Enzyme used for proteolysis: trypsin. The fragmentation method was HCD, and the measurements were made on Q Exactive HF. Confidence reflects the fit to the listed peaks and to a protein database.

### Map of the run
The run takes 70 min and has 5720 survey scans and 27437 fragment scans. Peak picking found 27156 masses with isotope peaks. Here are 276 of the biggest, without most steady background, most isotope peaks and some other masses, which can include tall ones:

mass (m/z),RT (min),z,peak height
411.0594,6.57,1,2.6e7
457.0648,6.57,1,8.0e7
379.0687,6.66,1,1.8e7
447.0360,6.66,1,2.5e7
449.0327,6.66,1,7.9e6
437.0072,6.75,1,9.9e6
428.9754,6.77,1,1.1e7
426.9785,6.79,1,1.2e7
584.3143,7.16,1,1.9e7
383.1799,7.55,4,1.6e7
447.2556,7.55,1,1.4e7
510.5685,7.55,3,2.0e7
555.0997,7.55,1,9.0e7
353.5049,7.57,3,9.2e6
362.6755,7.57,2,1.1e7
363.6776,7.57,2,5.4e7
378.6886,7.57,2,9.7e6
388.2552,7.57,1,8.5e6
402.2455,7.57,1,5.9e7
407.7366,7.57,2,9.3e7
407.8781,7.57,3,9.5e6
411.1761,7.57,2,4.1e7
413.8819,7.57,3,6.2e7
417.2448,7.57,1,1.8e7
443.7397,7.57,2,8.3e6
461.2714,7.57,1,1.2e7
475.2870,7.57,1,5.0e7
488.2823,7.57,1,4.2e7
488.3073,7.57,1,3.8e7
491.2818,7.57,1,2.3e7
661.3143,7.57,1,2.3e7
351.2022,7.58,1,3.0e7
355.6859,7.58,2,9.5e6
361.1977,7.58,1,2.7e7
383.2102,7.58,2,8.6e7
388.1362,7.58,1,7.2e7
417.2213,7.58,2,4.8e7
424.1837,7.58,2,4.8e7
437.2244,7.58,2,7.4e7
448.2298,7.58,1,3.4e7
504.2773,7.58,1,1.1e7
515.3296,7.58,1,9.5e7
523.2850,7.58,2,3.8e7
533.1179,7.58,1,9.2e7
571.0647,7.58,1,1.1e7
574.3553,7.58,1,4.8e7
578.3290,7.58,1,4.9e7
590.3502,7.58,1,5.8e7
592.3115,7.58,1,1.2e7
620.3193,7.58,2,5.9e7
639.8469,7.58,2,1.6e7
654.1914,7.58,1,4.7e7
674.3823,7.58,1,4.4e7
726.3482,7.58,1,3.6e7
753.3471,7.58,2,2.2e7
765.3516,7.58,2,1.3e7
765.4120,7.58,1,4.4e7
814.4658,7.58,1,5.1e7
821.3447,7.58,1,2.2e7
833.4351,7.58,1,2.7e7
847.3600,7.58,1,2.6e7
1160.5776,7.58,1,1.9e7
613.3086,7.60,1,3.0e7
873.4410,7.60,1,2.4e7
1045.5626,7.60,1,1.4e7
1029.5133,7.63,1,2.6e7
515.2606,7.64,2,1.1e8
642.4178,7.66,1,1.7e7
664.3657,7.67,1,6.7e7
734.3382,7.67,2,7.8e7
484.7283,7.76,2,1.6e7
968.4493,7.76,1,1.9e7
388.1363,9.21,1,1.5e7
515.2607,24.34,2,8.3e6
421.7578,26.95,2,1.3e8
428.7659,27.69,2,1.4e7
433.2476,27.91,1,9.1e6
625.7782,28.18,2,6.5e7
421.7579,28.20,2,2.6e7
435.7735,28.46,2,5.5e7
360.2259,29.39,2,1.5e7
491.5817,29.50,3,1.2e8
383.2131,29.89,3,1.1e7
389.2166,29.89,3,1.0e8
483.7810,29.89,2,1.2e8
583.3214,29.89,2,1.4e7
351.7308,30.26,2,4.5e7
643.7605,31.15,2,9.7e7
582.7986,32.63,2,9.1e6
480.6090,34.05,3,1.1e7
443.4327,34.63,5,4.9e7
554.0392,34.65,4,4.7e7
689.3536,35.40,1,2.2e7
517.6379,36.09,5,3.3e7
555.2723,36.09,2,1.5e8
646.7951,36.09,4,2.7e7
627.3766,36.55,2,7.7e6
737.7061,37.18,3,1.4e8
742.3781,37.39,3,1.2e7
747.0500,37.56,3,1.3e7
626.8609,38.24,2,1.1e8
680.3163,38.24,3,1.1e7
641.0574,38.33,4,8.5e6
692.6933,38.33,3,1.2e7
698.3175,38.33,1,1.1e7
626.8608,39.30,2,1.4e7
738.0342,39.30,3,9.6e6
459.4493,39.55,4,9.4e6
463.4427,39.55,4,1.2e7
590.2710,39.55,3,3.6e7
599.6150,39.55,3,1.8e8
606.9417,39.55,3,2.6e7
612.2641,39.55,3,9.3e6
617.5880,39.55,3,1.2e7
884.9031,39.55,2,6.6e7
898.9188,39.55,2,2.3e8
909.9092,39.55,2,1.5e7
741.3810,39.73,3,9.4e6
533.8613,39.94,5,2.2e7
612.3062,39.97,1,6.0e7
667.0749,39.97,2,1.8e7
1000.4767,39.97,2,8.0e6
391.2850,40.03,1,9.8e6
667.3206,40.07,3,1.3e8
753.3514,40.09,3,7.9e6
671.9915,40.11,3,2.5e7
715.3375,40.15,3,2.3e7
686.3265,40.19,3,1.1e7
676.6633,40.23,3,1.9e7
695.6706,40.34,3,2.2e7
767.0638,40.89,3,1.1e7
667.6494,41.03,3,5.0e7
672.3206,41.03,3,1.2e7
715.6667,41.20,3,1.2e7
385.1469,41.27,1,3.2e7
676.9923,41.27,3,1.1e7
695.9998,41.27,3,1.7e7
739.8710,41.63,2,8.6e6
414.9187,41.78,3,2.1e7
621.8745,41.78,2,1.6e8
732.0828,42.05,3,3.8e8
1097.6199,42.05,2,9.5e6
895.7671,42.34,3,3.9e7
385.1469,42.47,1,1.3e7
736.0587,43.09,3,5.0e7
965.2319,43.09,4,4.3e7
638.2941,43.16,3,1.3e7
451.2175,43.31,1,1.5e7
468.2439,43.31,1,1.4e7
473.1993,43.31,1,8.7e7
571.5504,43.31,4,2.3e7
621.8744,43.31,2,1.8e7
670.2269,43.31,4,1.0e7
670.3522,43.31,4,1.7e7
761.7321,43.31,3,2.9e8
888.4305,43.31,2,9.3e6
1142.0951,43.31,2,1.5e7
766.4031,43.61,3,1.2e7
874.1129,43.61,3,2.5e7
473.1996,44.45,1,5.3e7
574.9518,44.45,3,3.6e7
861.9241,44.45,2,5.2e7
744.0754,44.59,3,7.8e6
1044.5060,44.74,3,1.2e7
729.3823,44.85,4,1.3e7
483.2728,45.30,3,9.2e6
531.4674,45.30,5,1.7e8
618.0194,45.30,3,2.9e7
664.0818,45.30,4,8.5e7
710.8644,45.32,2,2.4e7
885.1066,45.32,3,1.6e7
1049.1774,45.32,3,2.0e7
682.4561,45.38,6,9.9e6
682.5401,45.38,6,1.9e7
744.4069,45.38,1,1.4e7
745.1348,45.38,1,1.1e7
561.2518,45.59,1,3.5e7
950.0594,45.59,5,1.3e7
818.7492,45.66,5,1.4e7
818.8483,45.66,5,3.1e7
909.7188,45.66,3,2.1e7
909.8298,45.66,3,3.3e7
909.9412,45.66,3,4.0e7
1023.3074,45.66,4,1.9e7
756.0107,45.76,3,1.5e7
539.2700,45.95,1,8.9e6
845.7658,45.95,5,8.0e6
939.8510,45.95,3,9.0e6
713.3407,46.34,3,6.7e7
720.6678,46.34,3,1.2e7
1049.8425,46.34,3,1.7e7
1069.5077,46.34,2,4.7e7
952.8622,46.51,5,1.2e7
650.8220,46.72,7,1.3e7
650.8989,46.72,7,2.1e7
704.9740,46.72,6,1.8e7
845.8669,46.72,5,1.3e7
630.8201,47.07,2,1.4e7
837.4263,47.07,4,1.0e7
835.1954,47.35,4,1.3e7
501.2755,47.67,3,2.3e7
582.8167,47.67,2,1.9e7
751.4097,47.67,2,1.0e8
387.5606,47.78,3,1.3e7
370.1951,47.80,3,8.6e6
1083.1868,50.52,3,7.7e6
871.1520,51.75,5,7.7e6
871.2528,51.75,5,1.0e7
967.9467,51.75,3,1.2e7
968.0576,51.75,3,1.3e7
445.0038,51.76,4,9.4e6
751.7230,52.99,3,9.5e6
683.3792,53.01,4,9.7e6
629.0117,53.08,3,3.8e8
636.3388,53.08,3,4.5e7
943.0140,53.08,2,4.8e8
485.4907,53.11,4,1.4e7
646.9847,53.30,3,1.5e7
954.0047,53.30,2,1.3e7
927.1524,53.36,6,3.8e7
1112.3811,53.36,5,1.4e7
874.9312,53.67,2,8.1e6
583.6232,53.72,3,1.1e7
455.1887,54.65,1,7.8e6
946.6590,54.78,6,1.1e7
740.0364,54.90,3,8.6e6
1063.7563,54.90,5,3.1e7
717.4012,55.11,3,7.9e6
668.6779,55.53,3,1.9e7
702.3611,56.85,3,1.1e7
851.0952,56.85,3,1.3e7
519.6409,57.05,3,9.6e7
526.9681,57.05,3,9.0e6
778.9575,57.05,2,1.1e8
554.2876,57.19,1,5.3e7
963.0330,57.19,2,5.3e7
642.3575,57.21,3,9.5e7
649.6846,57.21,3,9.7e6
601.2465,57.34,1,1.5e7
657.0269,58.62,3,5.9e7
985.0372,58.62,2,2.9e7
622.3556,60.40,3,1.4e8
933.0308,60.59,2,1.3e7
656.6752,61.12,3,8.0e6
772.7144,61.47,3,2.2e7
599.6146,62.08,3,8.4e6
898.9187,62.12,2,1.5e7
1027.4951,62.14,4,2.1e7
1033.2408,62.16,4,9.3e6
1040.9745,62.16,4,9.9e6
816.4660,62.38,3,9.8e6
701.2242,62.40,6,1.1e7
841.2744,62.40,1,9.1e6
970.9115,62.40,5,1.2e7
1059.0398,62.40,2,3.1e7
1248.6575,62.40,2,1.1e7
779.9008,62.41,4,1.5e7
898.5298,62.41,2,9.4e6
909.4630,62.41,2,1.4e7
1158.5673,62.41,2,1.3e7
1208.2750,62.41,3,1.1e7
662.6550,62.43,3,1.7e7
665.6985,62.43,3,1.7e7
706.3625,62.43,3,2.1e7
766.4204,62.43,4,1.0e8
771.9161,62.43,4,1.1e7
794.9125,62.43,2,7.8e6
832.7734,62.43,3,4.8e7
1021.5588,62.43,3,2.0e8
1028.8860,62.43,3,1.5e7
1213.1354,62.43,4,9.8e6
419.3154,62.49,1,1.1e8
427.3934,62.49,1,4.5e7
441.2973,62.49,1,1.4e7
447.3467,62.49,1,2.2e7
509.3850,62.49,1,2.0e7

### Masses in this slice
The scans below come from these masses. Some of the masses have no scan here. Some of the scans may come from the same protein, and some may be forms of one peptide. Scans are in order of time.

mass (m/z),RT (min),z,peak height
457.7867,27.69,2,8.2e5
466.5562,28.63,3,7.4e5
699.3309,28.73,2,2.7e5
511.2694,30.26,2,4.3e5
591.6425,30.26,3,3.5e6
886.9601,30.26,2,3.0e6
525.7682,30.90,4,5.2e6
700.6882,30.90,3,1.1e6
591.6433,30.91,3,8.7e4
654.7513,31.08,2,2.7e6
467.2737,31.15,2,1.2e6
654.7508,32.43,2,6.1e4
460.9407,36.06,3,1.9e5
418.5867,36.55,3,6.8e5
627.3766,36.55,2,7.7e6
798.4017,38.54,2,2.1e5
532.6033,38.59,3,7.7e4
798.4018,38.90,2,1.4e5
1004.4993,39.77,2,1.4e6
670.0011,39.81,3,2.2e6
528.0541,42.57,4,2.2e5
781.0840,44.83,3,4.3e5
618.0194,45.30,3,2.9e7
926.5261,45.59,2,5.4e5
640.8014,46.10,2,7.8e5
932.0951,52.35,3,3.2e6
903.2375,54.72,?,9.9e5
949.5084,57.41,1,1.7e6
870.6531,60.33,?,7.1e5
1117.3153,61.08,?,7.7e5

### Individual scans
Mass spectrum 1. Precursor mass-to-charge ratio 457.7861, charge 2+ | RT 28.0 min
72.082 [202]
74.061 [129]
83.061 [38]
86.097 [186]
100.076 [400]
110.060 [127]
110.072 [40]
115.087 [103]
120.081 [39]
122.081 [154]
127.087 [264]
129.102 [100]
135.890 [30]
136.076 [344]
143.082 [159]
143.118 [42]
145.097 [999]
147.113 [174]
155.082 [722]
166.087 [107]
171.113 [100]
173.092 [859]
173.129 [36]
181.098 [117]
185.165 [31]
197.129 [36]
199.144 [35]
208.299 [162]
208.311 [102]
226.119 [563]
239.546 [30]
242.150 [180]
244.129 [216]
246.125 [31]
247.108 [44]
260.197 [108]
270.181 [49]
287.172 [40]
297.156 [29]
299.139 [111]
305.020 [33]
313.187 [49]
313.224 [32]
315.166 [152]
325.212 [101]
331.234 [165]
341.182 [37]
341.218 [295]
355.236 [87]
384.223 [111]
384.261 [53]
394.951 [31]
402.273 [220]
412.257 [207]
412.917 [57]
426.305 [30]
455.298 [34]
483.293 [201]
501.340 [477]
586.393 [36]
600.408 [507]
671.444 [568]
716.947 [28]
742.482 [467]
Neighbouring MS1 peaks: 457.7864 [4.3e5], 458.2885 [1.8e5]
Candidate: ATAAVVAAIK (almost certain, 99%)
Fragment ions: 72.082 [V immonium], 74.061 [T immonium], 86.097 [L/I immonium], 115.087 [AA-CO internal], 129.102 [y1-H2O], 143.082 [AA internal], 143.118 [AV-CO internal], 145.097 [a2], 147.113 [y1], 155.082 [b2-H2O], 171.113 [AV internal], 173.092 [b2], 199.144 [VV internal], 226.119 [b3-H2O], 242.150 [AAV internal], 244.129 [b3], 260.197 [y2], 270.181 [AVV internal], 287.172 [a4], 297.156 [b4-H2O], 313.224 [y3-H2O], 315.166 [b4], 331.234 [y3], 341.218 [AAVV internal], 355.236 [VAAI internal], 384.261 [y4-H2O], 402.273 [y4], 501.340 [y5], 600.408 [y6], 671.444 [y7], 742.482 [y8]

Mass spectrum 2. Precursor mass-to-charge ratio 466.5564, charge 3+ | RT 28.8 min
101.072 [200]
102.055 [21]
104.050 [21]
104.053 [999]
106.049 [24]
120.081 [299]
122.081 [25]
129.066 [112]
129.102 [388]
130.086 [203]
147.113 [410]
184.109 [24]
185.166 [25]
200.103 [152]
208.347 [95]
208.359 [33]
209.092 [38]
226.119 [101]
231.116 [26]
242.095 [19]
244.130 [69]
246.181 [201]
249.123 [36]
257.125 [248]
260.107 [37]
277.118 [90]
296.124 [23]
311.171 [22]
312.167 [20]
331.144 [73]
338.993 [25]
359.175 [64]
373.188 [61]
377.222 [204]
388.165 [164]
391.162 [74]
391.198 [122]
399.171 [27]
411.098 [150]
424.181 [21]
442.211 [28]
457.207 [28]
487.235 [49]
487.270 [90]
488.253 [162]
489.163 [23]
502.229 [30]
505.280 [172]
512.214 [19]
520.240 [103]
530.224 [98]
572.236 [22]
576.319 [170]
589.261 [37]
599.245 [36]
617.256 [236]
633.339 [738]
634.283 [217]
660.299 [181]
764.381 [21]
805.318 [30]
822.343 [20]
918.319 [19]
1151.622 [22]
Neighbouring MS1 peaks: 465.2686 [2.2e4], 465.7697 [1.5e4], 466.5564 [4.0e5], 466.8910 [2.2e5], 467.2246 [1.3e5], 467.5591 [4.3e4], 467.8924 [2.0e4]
Candidate: DKFENMGAQMVK (almost certain, 99%)
Fragment ions: 101.072 [Q immonium], 102.055 [E immonium], 104.053 [M immonium], 120.081 [F immonium], 129.066 [GA internal], 129.102 [y1-H2O], 130.086 [y1-NH3], 147.113 [y1], 200.103 [AQ internal], 226.119 [b2-H2O], 231.116 [MV internal], 244.130 [b2], 246.181 [y2], 249.123 [FE-CO internal], 257.125 [GAQ internal], 260.107 [QM internal], 277.118 [FE internal], 331.144 [AQM internal], 359.175 [QMV internal], 373.188 [b3-H2O], 377.222 [y3], 388.165 [MGAQ internal], 391.162 [FEN internal], 391.198 [b3], 487.270 [y4-H2O], 488.253 [y4-NH3], 502.229 [b4-H2O], 505.280 [y4], 520.240 [b4], 576.319 [y5], 617.256 [b5-NH3], 633.339 [y6], 634.283 [b5], 764.381 [y7], 805.318 [b7-NH3], 822.343 [b7]

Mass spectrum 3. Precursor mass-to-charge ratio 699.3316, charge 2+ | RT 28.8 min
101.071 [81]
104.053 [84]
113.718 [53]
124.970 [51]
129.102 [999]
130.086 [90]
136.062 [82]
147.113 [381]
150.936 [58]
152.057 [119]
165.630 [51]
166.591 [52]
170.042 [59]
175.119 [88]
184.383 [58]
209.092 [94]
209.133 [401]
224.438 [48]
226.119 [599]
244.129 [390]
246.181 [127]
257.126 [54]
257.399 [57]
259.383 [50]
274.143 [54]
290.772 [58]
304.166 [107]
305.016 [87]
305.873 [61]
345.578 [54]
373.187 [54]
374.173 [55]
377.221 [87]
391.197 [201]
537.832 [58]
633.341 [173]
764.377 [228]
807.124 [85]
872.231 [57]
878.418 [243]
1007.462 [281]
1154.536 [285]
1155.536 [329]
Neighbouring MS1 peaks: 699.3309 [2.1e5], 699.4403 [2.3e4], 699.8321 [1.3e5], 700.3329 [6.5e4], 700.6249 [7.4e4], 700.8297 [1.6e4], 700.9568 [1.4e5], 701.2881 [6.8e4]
Same neutral mass as scan 2, at another charge and at about the same time. Recurring here: that scan's b2, b3, y1, y2, y3, y6 and y7.
Candidate: DKFENMGAQMVK (almost certain, 99%)
Fragment ions: 101.071 [Q immonium], 104.053 [M immonium], 129.102 [y1-H2O], 130.086 [y1-NH3], 147.113 [y1], 226.119 [b2-H2O], 244.129 [b2], 246.181 [y2], 257.126 [GAQ internal], 373.187 [b3-H2O], 374.173 [b3-NH3], 377.221 [y3], 391.197 [b3], 633.341 [y6], 764.377 [y7], 878.418 [y8], 1007.462 [y9], 1154.536 [y10], 1155.536 [y10 M+1]

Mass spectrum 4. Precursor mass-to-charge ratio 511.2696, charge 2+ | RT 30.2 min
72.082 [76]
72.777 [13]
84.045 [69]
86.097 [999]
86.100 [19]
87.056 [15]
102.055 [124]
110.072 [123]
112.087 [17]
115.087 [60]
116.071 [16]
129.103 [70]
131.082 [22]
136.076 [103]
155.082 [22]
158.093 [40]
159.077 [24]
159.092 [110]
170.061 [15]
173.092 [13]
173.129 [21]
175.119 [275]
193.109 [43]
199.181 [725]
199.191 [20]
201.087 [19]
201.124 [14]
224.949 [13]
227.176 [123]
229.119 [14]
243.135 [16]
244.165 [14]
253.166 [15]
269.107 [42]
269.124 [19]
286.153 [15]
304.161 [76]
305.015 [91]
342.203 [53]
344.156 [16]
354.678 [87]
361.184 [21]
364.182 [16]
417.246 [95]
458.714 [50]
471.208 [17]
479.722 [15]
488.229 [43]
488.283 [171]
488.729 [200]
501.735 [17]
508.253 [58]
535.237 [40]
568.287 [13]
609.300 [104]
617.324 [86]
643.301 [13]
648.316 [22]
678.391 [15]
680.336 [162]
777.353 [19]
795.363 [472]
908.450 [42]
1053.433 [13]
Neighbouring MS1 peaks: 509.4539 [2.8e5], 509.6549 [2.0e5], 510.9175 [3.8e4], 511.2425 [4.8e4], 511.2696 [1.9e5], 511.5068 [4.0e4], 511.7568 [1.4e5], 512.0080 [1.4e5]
Candidate: LIDATFADR (almost certain, 99%)
Fragment ions: 86.097 [L/I immonium], 112.087 [R-NH3 immonium], 155.082 [AT-H2O internal], 158.093 [y1-NH3], 173.092 [AT internal], 175.119 [y1], 199.181 [a2], 201.124 [ID-CO internal], 227.176 [b2], 229.119 [ID internal], 342.203 [b3], 344.156 [y3-NH3], 361.184 [y3], 508.253 [y4], 609.300 [y5], 680.336 [y6], 777.353 [y7-H2O], 795.363 [y7], 908.450 [y8]

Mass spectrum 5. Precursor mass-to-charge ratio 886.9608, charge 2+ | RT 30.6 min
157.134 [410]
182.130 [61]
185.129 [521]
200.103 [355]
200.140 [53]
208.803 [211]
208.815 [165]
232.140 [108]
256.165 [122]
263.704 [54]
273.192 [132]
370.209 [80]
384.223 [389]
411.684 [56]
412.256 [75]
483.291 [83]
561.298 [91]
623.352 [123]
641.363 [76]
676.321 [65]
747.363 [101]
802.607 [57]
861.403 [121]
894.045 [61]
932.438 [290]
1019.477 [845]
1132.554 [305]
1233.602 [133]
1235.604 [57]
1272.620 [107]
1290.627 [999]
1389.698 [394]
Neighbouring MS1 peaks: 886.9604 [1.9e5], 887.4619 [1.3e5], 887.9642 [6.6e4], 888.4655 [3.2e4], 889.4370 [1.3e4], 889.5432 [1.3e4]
Candidate: AIAQVGTISANADETVGR (almost certain, 99%)
Fragment ions: 157.134 [a2], 185.129 [b2], 200.103 [AQ internal], 232.140 [y2], 256.165 [b3], 384.223 [b4], 412.256 [IAQV internal], 483.291 [b5], 561.298 [y5], 623.352 [b7-H2O], 641.363 [b7], 676.321 [y6], 747.363 [y7], 861.403 [y8], 932.438 [y9], 1019.477 [y10], 1132.554 [y11], 1233.602 [y12], 1272.620 [y13-H2O], 1290.627 [y13], 1389.698 [y14]

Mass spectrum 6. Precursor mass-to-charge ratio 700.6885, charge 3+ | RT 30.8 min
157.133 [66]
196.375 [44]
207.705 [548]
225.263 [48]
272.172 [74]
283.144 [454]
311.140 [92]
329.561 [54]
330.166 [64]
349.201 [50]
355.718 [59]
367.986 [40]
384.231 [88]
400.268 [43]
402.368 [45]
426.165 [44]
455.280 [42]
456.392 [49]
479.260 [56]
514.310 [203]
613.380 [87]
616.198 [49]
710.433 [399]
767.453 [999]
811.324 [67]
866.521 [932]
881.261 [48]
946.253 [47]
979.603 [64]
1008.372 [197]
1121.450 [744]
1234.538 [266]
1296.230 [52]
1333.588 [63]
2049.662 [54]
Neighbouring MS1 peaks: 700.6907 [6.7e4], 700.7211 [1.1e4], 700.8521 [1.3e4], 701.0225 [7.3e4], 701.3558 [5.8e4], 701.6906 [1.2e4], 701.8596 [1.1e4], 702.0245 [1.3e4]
Candidate: YFDEDHSNLIVGPVNKPR (almost certain, 99%)
Fragment ions: 272.172 [y2], 283.144 [a2], 311.140 [b2], 355.718 [y6^2], 384.231 [y7^2], 400.268 [y3], 426.165 [b3], 514.310 [y4], 613.380 [y5], 710.433 [y6], 767.453 [y7], 866.521 [y8], 979.603 [y9], 1008.372 [b8], 1121.450 [b9], 1234.538 [b10], 1333.588 [b11]

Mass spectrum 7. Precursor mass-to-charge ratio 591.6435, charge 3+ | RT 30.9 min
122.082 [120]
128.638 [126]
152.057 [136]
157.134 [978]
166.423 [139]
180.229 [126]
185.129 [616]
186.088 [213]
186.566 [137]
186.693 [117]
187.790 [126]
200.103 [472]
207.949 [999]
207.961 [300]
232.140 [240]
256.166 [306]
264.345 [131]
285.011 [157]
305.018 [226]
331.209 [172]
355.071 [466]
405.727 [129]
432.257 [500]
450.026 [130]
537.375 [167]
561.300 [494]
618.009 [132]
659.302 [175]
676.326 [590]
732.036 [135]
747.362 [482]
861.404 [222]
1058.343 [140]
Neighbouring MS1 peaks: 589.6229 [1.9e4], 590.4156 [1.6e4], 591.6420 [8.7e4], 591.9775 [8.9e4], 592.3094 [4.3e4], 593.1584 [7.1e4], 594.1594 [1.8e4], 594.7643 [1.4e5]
The same neutral mass as scan 5, at another charge and at about the same time. Shared peaks include that scan's b2, b3, y2, y5, y6, y7 and y8.
Candidate: AIAQVGTISANADETVGR (almost certain, 99%)
Fragment ions: 157.134 [a2], 185.129 [b2], 186.088 [AN internal], 200.103 [AQ internal], 232.140 [y2], 256.166 [b3], 331.209 [y3], 432.257 [y4], 561.300 [y5], 659.302 [y6-NH3], 676.326 [y6], 747.362 [y7], 861.404 [y8]

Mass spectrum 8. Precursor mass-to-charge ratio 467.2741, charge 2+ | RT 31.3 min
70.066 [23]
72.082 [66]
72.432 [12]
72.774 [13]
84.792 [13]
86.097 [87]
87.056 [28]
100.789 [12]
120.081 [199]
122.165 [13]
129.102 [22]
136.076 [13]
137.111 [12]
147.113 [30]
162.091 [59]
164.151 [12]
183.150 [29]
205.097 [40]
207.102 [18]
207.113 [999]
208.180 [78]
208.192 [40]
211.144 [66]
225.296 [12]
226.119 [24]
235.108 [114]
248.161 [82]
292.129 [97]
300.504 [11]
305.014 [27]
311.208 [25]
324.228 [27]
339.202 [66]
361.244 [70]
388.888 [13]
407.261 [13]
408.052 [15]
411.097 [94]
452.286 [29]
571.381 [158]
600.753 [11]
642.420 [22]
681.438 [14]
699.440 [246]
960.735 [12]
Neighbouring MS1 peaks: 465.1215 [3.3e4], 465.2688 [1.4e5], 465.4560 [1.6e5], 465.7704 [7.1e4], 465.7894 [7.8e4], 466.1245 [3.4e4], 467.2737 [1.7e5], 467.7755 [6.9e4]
Candidate: SFGAPIITK (almost certain, 99%)
Fragment ions: 70.066 [P immonium], 86.097 [L/I immonium], 120.081 [F immonium], 129.102 [y1-H2O], 147.113 [y1], 183.150 [PI-CO internal], 205.097 [FG internal], 207.113 [a2], 211.144 [PI internal], 226.119 [GAP internal], 235.108 [b2], 248.161 [y2], 292.129 [b3], 324.228 [PII internal], 339.202 [GAPI internal], 361.244 [y3], 571.381 [y5], 642.420 [y6], 699.440 [y7]

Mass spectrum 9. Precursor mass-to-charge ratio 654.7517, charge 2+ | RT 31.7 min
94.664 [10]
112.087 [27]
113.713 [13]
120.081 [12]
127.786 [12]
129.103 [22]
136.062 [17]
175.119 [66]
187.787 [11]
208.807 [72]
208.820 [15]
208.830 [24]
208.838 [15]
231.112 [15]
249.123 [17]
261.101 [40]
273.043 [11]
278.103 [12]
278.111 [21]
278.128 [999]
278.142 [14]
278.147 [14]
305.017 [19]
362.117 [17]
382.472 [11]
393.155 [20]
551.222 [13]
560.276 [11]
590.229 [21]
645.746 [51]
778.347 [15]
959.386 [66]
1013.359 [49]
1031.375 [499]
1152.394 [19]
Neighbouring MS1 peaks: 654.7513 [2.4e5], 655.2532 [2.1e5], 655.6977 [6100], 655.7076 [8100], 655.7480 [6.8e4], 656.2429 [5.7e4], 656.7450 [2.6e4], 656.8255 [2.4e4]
Candidate: unknown

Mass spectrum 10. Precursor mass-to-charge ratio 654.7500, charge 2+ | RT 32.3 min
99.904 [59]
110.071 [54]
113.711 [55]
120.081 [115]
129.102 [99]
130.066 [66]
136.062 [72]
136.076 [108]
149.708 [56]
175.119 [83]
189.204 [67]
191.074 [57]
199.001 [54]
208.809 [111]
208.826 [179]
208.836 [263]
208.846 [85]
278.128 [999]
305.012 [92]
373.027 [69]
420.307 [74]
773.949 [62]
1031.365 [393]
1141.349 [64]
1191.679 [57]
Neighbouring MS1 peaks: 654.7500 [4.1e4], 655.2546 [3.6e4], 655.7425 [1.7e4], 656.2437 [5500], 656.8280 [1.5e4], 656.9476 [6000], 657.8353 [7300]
Candidate: none found

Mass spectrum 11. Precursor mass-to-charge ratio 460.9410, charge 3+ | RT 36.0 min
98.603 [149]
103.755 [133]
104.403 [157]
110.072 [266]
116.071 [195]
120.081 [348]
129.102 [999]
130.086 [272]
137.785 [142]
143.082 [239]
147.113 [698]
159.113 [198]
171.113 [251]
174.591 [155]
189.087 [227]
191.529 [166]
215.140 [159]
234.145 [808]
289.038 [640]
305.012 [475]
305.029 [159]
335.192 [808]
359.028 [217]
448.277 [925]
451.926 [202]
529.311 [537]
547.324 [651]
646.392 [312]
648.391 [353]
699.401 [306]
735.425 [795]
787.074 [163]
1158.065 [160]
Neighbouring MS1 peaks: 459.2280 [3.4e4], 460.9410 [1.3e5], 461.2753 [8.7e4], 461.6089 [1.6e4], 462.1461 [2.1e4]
Candidate: KFLASVSTVLTSK (highly likely, 85%); alternatively KFIASVSTVLTSK (less likely, 15%)
These differ only by I and L, which have the same mass.
Fragment ions (best match): 120.081 [F immonium], 129.102 [y1-H2O], 130.086 [y1-NH3], 147.113 [y1], 189.087 [ST internal], 215.140 [LT internal], 234.145 [y2], 335.192 [y3], 448.277 [y4], 529.311 [b5-H2O], 547.324 [b5], 646.392 [b6], 648.391 [y6], 735.425 [y7]

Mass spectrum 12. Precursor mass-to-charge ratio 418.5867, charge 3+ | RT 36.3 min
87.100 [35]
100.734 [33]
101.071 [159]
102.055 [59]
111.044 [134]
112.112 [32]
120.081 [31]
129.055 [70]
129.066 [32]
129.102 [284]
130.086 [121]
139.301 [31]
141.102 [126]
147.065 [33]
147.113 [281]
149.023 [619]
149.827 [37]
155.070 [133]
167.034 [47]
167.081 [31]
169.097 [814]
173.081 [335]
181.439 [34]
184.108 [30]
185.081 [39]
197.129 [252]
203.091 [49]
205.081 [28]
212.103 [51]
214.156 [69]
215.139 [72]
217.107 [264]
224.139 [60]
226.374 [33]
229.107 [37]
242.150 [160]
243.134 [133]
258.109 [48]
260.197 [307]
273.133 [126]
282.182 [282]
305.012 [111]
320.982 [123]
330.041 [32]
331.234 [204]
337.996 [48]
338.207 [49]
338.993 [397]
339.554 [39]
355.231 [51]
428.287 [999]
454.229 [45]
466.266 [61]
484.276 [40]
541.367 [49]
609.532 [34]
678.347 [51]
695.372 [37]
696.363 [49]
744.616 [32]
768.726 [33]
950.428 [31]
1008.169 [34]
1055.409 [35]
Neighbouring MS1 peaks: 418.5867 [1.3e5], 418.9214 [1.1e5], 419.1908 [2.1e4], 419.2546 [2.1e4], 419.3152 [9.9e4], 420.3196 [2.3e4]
Candidate: QLLEQTLPAIK (almost certain, 99%)
Fragment ions: 101.071 [a1], 102.055 [E immonium], 129.102 [y1-H2O], 130.086 [y1-NH3], 147.113 [y1], 214.156 [a2], 224.139 [b2-H2O], 242.150 [b2], 260.197 [y2], 282.182 [LPA internal], 331.234 [y3], 338.207 [b3-NH3], 355.231 [b3], 428.287 [y4], 466.266 [b4-H2O], 484.276 [b4], 541.367 [y5], 695.372 [b6-H2O], 696.363 [b6-NH3]

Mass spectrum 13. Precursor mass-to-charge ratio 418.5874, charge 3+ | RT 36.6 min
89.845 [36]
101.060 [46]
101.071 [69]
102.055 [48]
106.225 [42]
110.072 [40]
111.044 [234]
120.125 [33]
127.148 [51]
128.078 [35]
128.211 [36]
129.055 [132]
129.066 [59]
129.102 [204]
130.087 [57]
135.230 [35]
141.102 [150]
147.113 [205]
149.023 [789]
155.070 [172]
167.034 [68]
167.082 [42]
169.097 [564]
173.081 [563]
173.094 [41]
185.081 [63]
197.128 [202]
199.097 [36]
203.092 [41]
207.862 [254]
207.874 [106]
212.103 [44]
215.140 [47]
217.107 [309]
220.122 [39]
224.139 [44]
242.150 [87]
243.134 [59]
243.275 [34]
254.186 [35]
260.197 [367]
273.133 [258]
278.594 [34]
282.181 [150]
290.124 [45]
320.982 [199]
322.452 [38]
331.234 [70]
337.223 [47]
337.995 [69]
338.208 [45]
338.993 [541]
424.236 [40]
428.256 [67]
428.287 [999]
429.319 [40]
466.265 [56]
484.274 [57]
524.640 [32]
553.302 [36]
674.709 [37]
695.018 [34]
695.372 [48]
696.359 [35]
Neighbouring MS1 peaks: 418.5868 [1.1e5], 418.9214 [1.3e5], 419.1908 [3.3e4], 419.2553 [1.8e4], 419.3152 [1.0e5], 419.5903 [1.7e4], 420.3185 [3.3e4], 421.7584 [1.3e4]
Same precursor as scan 12 and at about the same time. The peaks in common include that scan's b2, b4, y1, y2, y3 and y4.
Candidate: QLLEQTLPAIK (almost certain, 99%)
Fragment ions: 101.071 [a1], 102.055 [E immonium], 129.102 [y1-H2O], 130.087 [y1-NH3], 147.113 [y1], 224.139 [b2-H2O], 242.150 [b2], 260.197 [y2], 282.181 [LPA internal], 331.234 [y3], 337.223 [b3-H2O], 338.208 [b3-NH3], 428.287 [y4], 466.265 [b4-H2O], 484.274 [b4], 695.372 [b6-H2O], 696.359 [b6-NH3]

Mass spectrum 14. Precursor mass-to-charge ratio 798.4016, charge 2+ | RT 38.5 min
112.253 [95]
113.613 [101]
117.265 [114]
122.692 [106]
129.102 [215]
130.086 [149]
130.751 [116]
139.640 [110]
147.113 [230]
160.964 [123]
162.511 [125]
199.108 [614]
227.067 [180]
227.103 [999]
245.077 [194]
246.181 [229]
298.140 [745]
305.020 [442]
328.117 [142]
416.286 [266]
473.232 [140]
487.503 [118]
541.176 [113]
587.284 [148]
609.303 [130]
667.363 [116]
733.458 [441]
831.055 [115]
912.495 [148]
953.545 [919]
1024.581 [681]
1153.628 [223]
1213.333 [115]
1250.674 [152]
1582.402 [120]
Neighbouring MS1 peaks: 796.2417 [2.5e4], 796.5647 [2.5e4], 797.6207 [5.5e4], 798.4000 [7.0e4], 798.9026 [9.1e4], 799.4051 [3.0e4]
Candidate: EDTPEAGYFAVAVVK (almost certain, 99%)
Fragment ions: 129.102 [y1-H2O], 130.086 [y1-NH3], 147.113 [y1], 199.108 [TP internal], 227.067 [b2-H2O], 227.103 [PE internal], 245.077 [b2], 246.181 [y2], 298.140 [PEA internal], 328.117 [b3-H2O], 416.286 [y4], 667.363 [y13-H2O^2], 733.458 [y7], 953.545 [y9], 1024.581 [y10], 1153.628 [y11], 1250.674 [y12]

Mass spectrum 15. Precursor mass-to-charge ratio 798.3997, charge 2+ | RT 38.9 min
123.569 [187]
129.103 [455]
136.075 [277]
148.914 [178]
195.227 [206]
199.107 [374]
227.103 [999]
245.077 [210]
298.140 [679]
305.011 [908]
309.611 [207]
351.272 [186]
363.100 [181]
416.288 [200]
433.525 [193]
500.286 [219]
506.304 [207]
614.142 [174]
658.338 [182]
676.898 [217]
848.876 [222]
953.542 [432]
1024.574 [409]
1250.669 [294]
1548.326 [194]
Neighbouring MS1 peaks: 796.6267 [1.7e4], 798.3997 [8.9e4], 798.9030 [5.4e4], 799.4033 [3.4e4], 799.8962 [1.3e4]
Same precursor as scan 14 and at about the same time. The peaks in common include scan 14's b2, y4, y9, y10 and y12.
Candidate: EDTPEAGYFAVAVVK (highly likely, 90%)
Fragment ions: 129.103 [y1-H2O], 136.075 [Y immonium], 245.077 [b2], 298.140 [PEA internal], 416.288 [y4], 953.542 [y9], 1024.574 [y10], 1250.669 [y12]

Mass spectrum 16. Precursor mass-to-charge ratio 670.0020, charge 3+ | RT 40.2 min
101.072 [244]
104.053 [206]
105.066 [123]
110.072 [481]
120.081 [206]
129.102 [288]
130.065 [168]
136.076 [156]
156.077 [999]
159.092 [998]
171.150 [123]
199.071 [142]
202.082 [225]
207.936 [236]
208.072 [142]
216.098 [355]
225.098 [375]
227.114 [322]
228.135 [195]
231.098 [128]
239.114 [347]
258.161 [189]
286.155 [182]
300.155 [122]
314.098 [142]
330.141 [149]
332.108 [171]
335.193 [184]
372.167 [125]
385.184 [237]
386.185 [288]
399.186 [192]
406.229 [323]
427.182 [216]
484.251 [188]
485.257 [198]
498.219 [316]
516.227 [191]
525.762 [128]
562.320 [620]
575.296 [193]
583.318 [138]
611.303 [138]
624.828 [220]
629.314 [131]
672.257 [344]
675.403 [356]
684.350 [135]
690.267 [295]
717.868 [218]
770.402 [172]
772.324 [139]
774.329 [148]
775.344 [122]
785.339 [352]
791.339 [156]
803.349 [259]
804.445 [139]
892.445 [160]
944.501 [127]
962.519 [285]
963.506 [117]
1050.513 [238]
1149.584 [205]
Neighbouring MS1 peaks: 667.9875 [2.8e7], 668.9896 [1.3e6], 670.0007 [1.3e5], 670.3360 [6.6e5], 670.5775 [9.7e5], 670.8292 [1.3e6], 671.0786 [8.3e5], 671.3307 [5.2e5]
Candidate: ESDLALMTNAGTEIGVASTK (almost certain, 99%)
Fragment ions: 104.053 [M immonium], 129.102 [y1-H2O], 199.071 [b2-H2O], 228.135 [GVA internal], 300.155 [DLA internal], 314.098 [b3-H2O], 332.108 [b3], 335.193 [y3], 406.229 [y4], 427.182 [b4-H2O], 498.219 [b5-H2O], 516.227 [b5], 562.320 [y6], 611.303 [b6-H2O], 624.828 [y13^2], 629.314 [b6], 675.403 [y7], 804.445 [y8], 944.501 [y10-H2O], 962.519 [y10]

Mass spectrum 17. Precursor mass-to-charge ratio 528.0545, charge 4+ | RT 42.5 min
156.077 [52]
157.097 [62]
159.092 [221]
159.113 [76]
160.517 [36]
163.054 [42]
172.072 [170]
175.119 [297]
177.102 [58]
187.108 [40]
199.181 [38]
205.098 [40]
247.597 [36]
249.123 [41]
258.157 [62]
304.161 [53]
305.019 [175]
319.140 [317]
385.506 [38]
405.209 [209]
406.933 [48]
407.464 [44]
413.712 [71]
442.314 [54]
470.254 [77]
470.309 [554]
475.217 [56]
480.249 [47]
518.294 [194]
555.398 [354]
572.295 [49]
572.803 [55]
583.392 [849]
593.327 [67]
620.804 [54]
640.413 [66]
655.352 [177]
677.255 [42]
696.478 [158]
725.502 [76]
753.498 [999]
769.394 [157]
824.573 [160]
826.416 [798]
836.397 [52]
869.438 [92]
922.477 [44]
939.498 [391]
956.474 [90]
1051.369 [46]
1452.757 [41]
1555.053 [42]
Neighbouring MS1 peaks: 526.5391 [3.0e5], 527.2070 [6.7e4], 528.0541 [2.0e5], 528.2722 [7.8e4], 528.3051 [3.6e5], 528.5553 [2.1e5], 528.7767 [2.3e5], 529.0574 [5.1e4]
Candidate: TRVLILGVNGFIGNHLTER (almost certain, 99%)
Fragment ions: 157.097 [GV internal], 172.072 [NG internal], 175.119 [y1], 177.102 [GF-CO internal], 205.098 [GF internal], 258.157 [b2], 304.161 [y2], 319.140 [NGF internal], 405.209 [y3], 413.712 [y7^2], 442.314 [a4], 470.254 [y8^2], 470.309 [b4], 518.294 [y4], 555.398 [a5], 572.295 [y10^2], 572.803 [y10^2 M+1], 583.392 [b5], 620.804 [y11-NH3^2], 655.352 [y5], 696.478 [b6], 725.502 [a7], 753.498 [b7], 769.394 [y6], 826.416 [y7], 922.477 [y8-NH3], 939.498 [y8]

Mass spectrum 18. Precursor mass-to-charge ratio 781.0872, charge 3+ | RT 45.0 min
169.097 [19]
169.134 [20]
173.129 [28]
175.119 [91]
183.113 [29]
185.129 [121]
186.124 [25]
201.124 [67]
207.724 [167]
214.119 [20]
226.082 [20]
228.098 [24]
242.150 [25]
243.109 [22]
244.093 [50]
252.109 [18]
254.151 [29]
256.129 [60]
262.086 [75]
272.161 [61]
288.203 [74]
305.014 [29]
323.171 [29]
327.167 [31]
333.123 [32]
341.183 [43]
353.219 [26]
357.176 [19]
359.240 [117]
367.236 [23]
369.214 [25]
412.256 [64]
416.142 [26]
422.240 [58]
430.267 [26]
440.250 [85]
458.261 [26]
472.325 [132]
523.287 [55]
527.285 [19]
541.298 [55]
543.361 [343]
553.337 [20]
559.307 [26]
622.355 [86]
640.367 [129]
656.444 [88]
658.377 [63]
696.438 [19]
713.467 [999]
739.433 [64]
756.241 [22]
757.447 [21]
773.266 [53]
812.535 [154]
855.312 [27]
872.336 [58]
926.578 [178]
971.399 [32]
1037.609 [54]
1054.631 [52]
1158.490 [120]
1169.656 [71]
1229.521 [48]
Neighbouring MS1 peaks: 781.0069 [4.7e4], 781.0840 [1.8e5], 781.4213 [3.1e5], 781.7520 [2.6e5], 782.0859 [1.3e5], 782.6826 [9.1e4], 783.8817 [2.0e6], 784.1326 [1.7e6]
Candidate: ALSSVTVVGDNEDQNVGIALALR (highly likely, 90%)
Fragment ions: 173.129 [LS-CO internal], 175.119 [y1], 183.113 [LS-H2O internal], 185.129 [b2], 186.124 [NV-CO internal], 201.124 [LS internal], 214.119 [NV internal], 226.082 [NE-H2O internal], 242.150 [GIA internal], 243.109 [QN internal], 244.093 [NE internal], 254.151 [b3-H2O], 272.161 [b3], 288.203 [y2], 341.183 [b4-H2O], 359.240 [y3], 416.142 [GDNE internal], 430.267 [a5], 440.250 [b5-H2O], 458.261 [b5], 472.325 [y4], 541.298 [b6-H2O], 543.361 [y5], 559.307 [b6], 640.367 [b7-H2O], 656.444 [y6], 658.377 [b7], 696.438 [y7-NH3], 713.467 [y7], 739.433 [b8-H2O], 757.447 [b8], 812.535 [y8], 926.578 [y9], 1037.609 [y10-NH3], 1054.631 [y10], 1169.656 [y11]

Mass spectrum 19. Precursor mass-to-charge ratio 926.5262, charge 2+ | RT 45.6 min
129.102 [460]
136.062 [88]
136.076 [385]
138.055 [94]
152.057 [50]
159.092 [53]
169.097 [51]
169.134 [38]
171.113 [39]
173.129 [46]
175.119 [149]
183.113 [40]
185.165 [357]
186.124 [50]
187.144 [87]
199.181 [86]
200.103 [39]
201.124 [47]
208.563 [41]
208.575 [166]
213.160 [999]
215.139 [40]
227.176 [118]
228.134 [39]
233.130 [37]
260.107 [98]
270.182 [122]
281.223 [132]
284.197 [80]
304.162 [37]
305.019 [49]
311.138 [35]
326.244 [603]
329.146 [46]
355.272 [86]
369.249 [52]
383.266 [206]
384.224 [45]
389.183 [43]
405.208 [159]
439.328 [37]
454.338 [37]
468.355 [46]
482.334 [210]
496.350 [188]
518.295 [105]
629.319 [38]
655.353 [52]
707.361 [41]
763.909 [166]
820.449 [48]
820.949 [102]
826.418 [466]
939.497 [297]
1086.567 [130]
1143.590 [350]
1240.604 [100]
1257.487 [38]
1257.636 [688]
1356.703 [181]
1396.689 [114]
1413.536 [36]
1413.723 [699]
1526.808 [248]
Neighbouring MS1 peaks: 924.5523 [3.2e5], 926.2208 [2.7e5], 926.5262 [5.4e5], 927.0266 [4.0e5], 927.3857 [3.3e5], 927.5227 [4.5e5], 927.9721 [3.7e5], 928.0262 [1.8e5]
Relative to scan 17, this peptide measures about 257.15 Da lighter. Shared peaks include that scan's y1, y2, y3, y4, y5, y7 and y8. Shifted by that mass: that scan's b4 to 213.160 (b2 here), b5 to 326.244 (b3 here), b6 to 439.328 (b4 here), b7 to 496.350 (b5 here).
Candidate: VLILGVNGFIGNHLTER (almost certain, 99%)
Fragment ions: 171.113 [LG internal], 175.119 [y1], 185.165 [a2], 187.144 [LT-CO internal], 199.181 [LI-CO internal], 213.160 [b2], 215.139 [LT internal], 227.176 [LI internal], 270.182 [LGV internal], 284.197 [ILG internal], 304.162 [y2], 326.244 [b3], 383.266 [ILGV internal], 384.224 [LGVN internal], 405.208 [y3], 439.328 [b4], 468.355 [a5], 496.350 [b5], 518.295 [y4], 629.319 [y11^2], 655.353 [y5], 707.361 [y13^2], 763.909 [y14^2], 820.449 [y15^2], 826.418 [y7], 939.497 [y8], 1086.567 [y9], 1143.590 [y10], 1240.604 [y11-NH3], 1257.636 [y11], 1356.703 [y12], 1396.689 [y13-NH3], 1413.723 [y13], 1526.808 [y14]

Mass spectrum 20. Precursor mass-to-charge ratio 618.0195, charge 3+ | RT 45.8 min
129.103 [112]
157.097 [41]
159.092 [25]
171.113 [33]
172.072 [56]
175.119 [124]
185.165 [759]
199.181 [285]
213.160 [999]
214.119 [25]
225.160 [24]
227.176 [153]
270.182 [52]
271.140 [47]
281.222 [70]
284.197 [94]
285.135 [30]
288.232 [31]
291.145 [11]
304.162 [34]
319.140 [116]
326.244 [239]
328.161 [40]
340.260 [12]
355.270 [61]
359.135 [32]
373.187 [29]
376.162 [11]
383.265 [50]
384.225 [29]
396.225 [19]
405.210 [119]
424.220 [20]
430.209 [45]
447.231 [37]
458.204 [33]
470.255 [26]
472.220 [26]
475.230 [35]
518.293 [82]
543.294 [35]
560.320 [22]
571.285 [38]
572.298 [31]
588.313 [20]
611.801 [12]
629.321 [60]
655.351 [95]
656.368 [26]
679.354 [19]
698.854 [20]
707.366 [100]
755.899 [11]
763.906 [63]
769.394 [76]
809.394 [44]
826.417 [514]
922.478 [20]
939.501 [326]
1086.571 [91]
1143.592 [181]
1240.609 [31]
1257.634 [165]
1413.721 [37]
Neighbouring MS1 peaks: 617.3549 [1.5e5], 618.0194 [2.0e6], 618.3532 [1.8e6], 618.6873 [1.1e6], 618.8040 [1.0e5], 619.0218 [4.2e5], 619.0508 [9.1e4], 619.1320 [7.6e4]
Same neutral mass as scan 19, in a different charge state and at about the same time. The peaks in common include scan 19's y8, y9, y10, y11, y11^2, y13, y13^2 and y14^2.
Candidate: VLILGVNGFIGNHLTER (almost certain, 99%)
Fragment ions: 129.103 [GV-CO internal], 157.097 [GV internal], 171.113 [LG internal], 172.072 [NG internal], 175.119 [y1], 185.165 [a2], 199.181 [LI-CO internal], 213.160 [b2], 214.119 [VN internal], 227.176 [LI internal], 270.182 [LGV internal], 271.140 [GVN internal], 284.197 [ILG internal], 304.162 [y2], 319.140 [NGF internal], 326.244 [b3], 328.161 [GVNG internal], 340.260 [LIL internal], 383.265 [ILGV internal], 384.225 [LGVN internal], 405.210 [y3], 470.255 [y8^2], 518.293 [y4], 572.298 [y10^2], 629.321 [y11^2], 655.351 [y5], 698.854 [y13-NH3^2], 707.366 [y13^2], 763.906 [y14^2], 769.394 [y6], 809.394 [y7-NH3], 826.417 [y7], 922.478 [y8-NH3], 939.501 [y8], 1086.571 [y9], 1143.592 [y10], 1240.609 [y11-NH3], 1257.634 [y11], 1413.721 [y13]

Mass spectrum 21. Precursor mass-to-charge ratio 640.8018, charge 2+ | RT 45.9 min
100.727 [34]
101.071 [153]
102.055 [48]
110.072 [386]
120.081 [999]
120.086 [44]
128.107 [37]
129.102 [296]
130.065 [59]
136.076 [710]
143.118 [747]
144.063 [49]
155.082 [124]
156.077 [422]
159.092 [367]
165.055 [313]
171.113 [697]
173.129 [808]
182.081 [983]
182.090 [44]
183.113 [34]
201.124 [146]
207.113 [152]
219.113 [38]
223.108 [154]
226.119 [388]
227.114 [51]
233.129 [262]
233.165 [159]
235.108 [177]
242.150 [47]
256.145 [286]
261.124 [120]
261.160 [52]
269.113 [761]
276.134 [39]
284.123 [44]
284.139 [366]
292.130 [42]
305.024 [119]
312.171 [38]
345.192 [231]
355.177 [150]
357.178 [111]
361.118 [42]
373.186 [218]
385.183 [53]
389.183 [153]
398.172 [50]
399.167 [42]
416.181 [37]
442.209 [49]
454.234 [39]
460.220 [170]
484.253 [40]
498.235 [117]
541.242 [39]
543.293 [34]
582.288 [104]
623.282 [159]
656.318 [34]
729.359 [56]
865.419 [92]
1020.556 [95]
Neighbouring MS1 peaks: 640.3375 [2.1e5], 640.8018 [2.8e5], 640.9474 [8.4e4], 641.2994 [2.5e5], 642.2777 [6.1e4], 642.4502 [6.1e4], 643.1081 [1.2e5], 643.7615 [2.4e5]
Candidate: AVADPWPGAFSY (almost certain, 99%)
Fragment ions: 120.081 [F immonium], 136.076 [Y immonium], 143.118 [a2], 155.082 [PG internal], 159.092 [W immonium], 171.113 [b2], 182.081 [y1], 207.113 [FS-CO internal], 219.113 [AF internal], 226.119 [PGA internal], 235.108 [FS internal], 242.150 [b3], 256.145 [PW-CO internal], 269.113 [y2], 276.134 [GAF internal], 284.123 [ADP internal], 284.139 [PW internal], 357.178 [b4], 373.186 [PGAF internal], 398.172 [y3-H2O], 399.167 [DPW internal], 416.181 [y3], 454.234 [b5], 460.220 [PGAFS internal], 623.282 [y6-H2O], 656.318 [PWPGAF internal], 865.419 [b9]

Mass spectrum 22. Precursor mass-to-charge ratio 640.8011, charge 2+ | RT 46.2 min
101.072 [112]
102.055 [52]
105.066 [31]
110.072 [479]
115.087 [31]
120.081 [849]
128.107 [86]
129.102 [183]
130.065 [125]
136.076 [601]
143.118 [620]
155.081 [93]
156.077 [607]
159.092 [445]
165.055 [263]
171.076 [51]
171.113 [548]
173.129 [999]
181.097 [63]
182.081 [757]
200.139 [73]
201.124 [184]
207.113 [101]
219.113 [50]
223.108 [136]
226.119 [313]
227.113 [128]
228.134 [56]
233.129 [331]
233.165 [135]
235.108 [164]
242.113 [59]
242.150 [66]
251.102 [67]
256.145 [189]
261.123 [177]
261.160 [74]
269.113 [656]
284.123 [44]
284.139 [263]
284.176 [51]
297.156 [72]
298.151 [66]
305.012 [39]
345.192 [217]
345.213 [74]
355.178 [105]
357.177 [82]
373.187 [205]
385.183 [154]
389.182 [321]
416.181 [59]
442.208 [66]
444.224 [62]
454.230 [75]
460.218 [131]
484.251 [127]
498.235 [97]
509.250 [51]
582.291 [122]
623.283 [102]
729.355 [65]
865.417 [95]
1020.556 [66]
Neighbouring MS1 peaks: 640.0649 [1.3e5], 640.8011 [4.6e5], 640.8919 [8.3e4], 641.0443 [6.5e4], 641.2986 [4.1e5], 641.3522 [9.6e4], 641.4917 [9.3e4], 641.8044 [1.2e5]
Same precursor as scan 21 and at about the same time. Shared peaks include scan 21's b2, b3, b4, b5, b9, y1, y2 and y3.
Candidate: AVADPWPGAFSY (almost certain, 99%)
Fragment ions: 120.081 [F immonium], 136.076 [Y immonium], 143.118 [a2], 159.092 [W immonium], 171.113 [b2], 182.081 [y1], 226.119 [PGA internal], 242.150 [b3], 251.102 [y2-H2O], 269.113 [y2], 284.123 [ADP internal], 357.177 [b4], 373.187 [PGAF internal], 416.181 [y3], 454.230 [b5], 460.218 [PGAFS internal], 509.250 [PWPGA internal], 623.283 [y6-H2O], 865.417 [b9]

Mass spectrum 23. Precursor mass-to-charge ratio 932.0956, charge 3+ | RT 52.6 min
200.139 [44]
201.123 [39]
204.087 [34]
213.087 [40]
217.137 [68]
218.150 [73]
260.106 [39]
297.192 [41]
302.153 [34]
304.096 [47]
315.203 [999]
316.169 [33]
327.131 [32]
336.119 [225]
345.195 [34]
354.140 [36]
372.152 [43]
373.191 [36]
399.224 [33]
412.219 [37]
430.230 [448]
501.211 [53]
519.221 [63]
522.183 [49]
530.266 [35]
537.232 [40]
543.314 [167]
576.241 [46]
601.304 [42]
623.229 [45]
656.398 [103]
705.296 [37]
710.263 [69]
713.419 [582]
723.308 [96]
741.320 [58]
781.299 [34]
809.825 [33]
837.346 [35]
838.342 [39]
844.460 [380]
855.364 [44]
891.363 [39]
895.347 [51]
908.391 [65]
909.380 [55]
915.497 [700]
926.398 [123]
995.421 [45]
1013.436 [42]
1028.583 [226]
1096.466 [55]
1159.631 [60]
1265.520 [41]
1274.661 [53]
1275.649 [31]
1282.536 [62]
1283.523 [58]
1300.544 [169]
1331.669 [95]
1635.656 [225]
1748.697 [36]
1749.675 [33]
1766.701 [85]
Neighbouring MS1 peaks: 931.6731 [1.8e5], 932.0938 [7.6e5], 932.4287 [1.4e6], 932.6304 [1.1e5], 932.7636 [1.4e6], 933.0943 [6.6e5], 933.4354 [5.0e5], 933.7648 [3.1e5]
Candidate: SGTGSFGFNASTGEYGDMIAMGILDPAK (almost certain, 99%)
Fragment ions: 200.139 [y2-H2O], 201.123 [y2-NH3], 213.087 [DP internal], 218.150 [y2], 260.106 [AMG internal], 297.192 [y3-H2O], 302.153 [MGI internal], 304.096 [GDM internal], 315.203 [y3], 316.169 [MIA internal], 336.119 [YGD internal], 372.152 [b5-H2O], 373.191 [IAMG internal], 399.224 [GILD internal], 412.219 [y4-H2O], 430.230 [y4], 519.221 [b6-H2O], 537.232 [b6], 543.314 [y5], 576.241 [b7-H2O], 656.398 [y6], 713.419 [y7], 723.308 [b8-H2O], 741.320 [b8], 837.346 [b9-H2O], 838.342 [b9-NH3], 844.460 [y8], 855.364 [b9], 908.391 [b10-H2O], 909.380 [b10-NH3], 915.497 [y9], 926.398 [b10], 995.421 [b11-H2O], 1013.436 [b11], 1028.583 [y10], 1096.466 [b12-H2O], 1159.631 [y11], 1282.536 [b14-H2O], 1283.523 [b14-NH3], 1300.544 [b14], 1331.669 [y13], 1635.656 [b17], 1748.697 [b18-H2O], 1749.675 [b18-NH3], 1766.701 [b18]

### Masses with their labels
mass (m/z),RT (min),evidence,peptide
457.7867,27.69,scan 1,ATAAVVAAIK
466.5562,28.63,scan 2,DKFENMGAQMVK
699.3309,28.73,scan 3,DKFENMGAQMVK
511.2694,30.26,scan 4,LIDATFADR
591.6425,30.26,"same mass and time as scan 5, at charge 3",AIAQVGTISANADETVGR
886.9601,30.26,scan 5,AIAQVGTISANADETVGR
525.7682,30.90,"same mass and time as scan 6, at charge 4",YFDEDHSNLIVGPVNKPR
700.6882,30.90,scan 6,YFDEDHSNLIVGPVNKPR
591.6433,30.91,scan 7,AIAQVGTISANADETVGR
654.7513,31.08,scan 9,no label
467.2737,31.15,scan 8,SFGAPIITK
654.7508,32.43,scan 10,no label
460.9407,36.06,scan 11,KFLASVSTVLTSK
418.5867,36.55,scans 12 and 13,QLLEQTLPAIK
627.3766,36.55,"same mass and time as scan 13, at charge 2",QLLEQTLPAIK
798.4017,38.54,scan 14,EDTPEAGYFAVAVVK
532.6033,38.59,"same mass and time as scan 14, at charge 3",EDTPEAGYFAVAVVK
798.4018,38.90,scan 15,EDTPEAGYFAVAVVK
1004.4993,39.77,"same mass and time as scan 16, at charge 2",ESDLALMTNAGTEIGVASTK
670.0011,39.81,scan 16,ESDLALMTNAGTEIGVASTK
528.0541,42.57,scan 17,TRVLILGVNGFIGNHLTER
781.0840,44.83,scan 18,ALSSVTVVGDNEDQNVGIALALR
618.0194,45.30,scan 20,VLILGVNGFIGNHLTER
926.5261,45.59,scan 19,VLILGVNGFIGNHLTER
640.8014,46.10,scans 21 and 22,AVADPWPGAFSY
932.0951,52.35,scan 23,SGTGSFGFNASTGEYGDMIAMGILDPAK
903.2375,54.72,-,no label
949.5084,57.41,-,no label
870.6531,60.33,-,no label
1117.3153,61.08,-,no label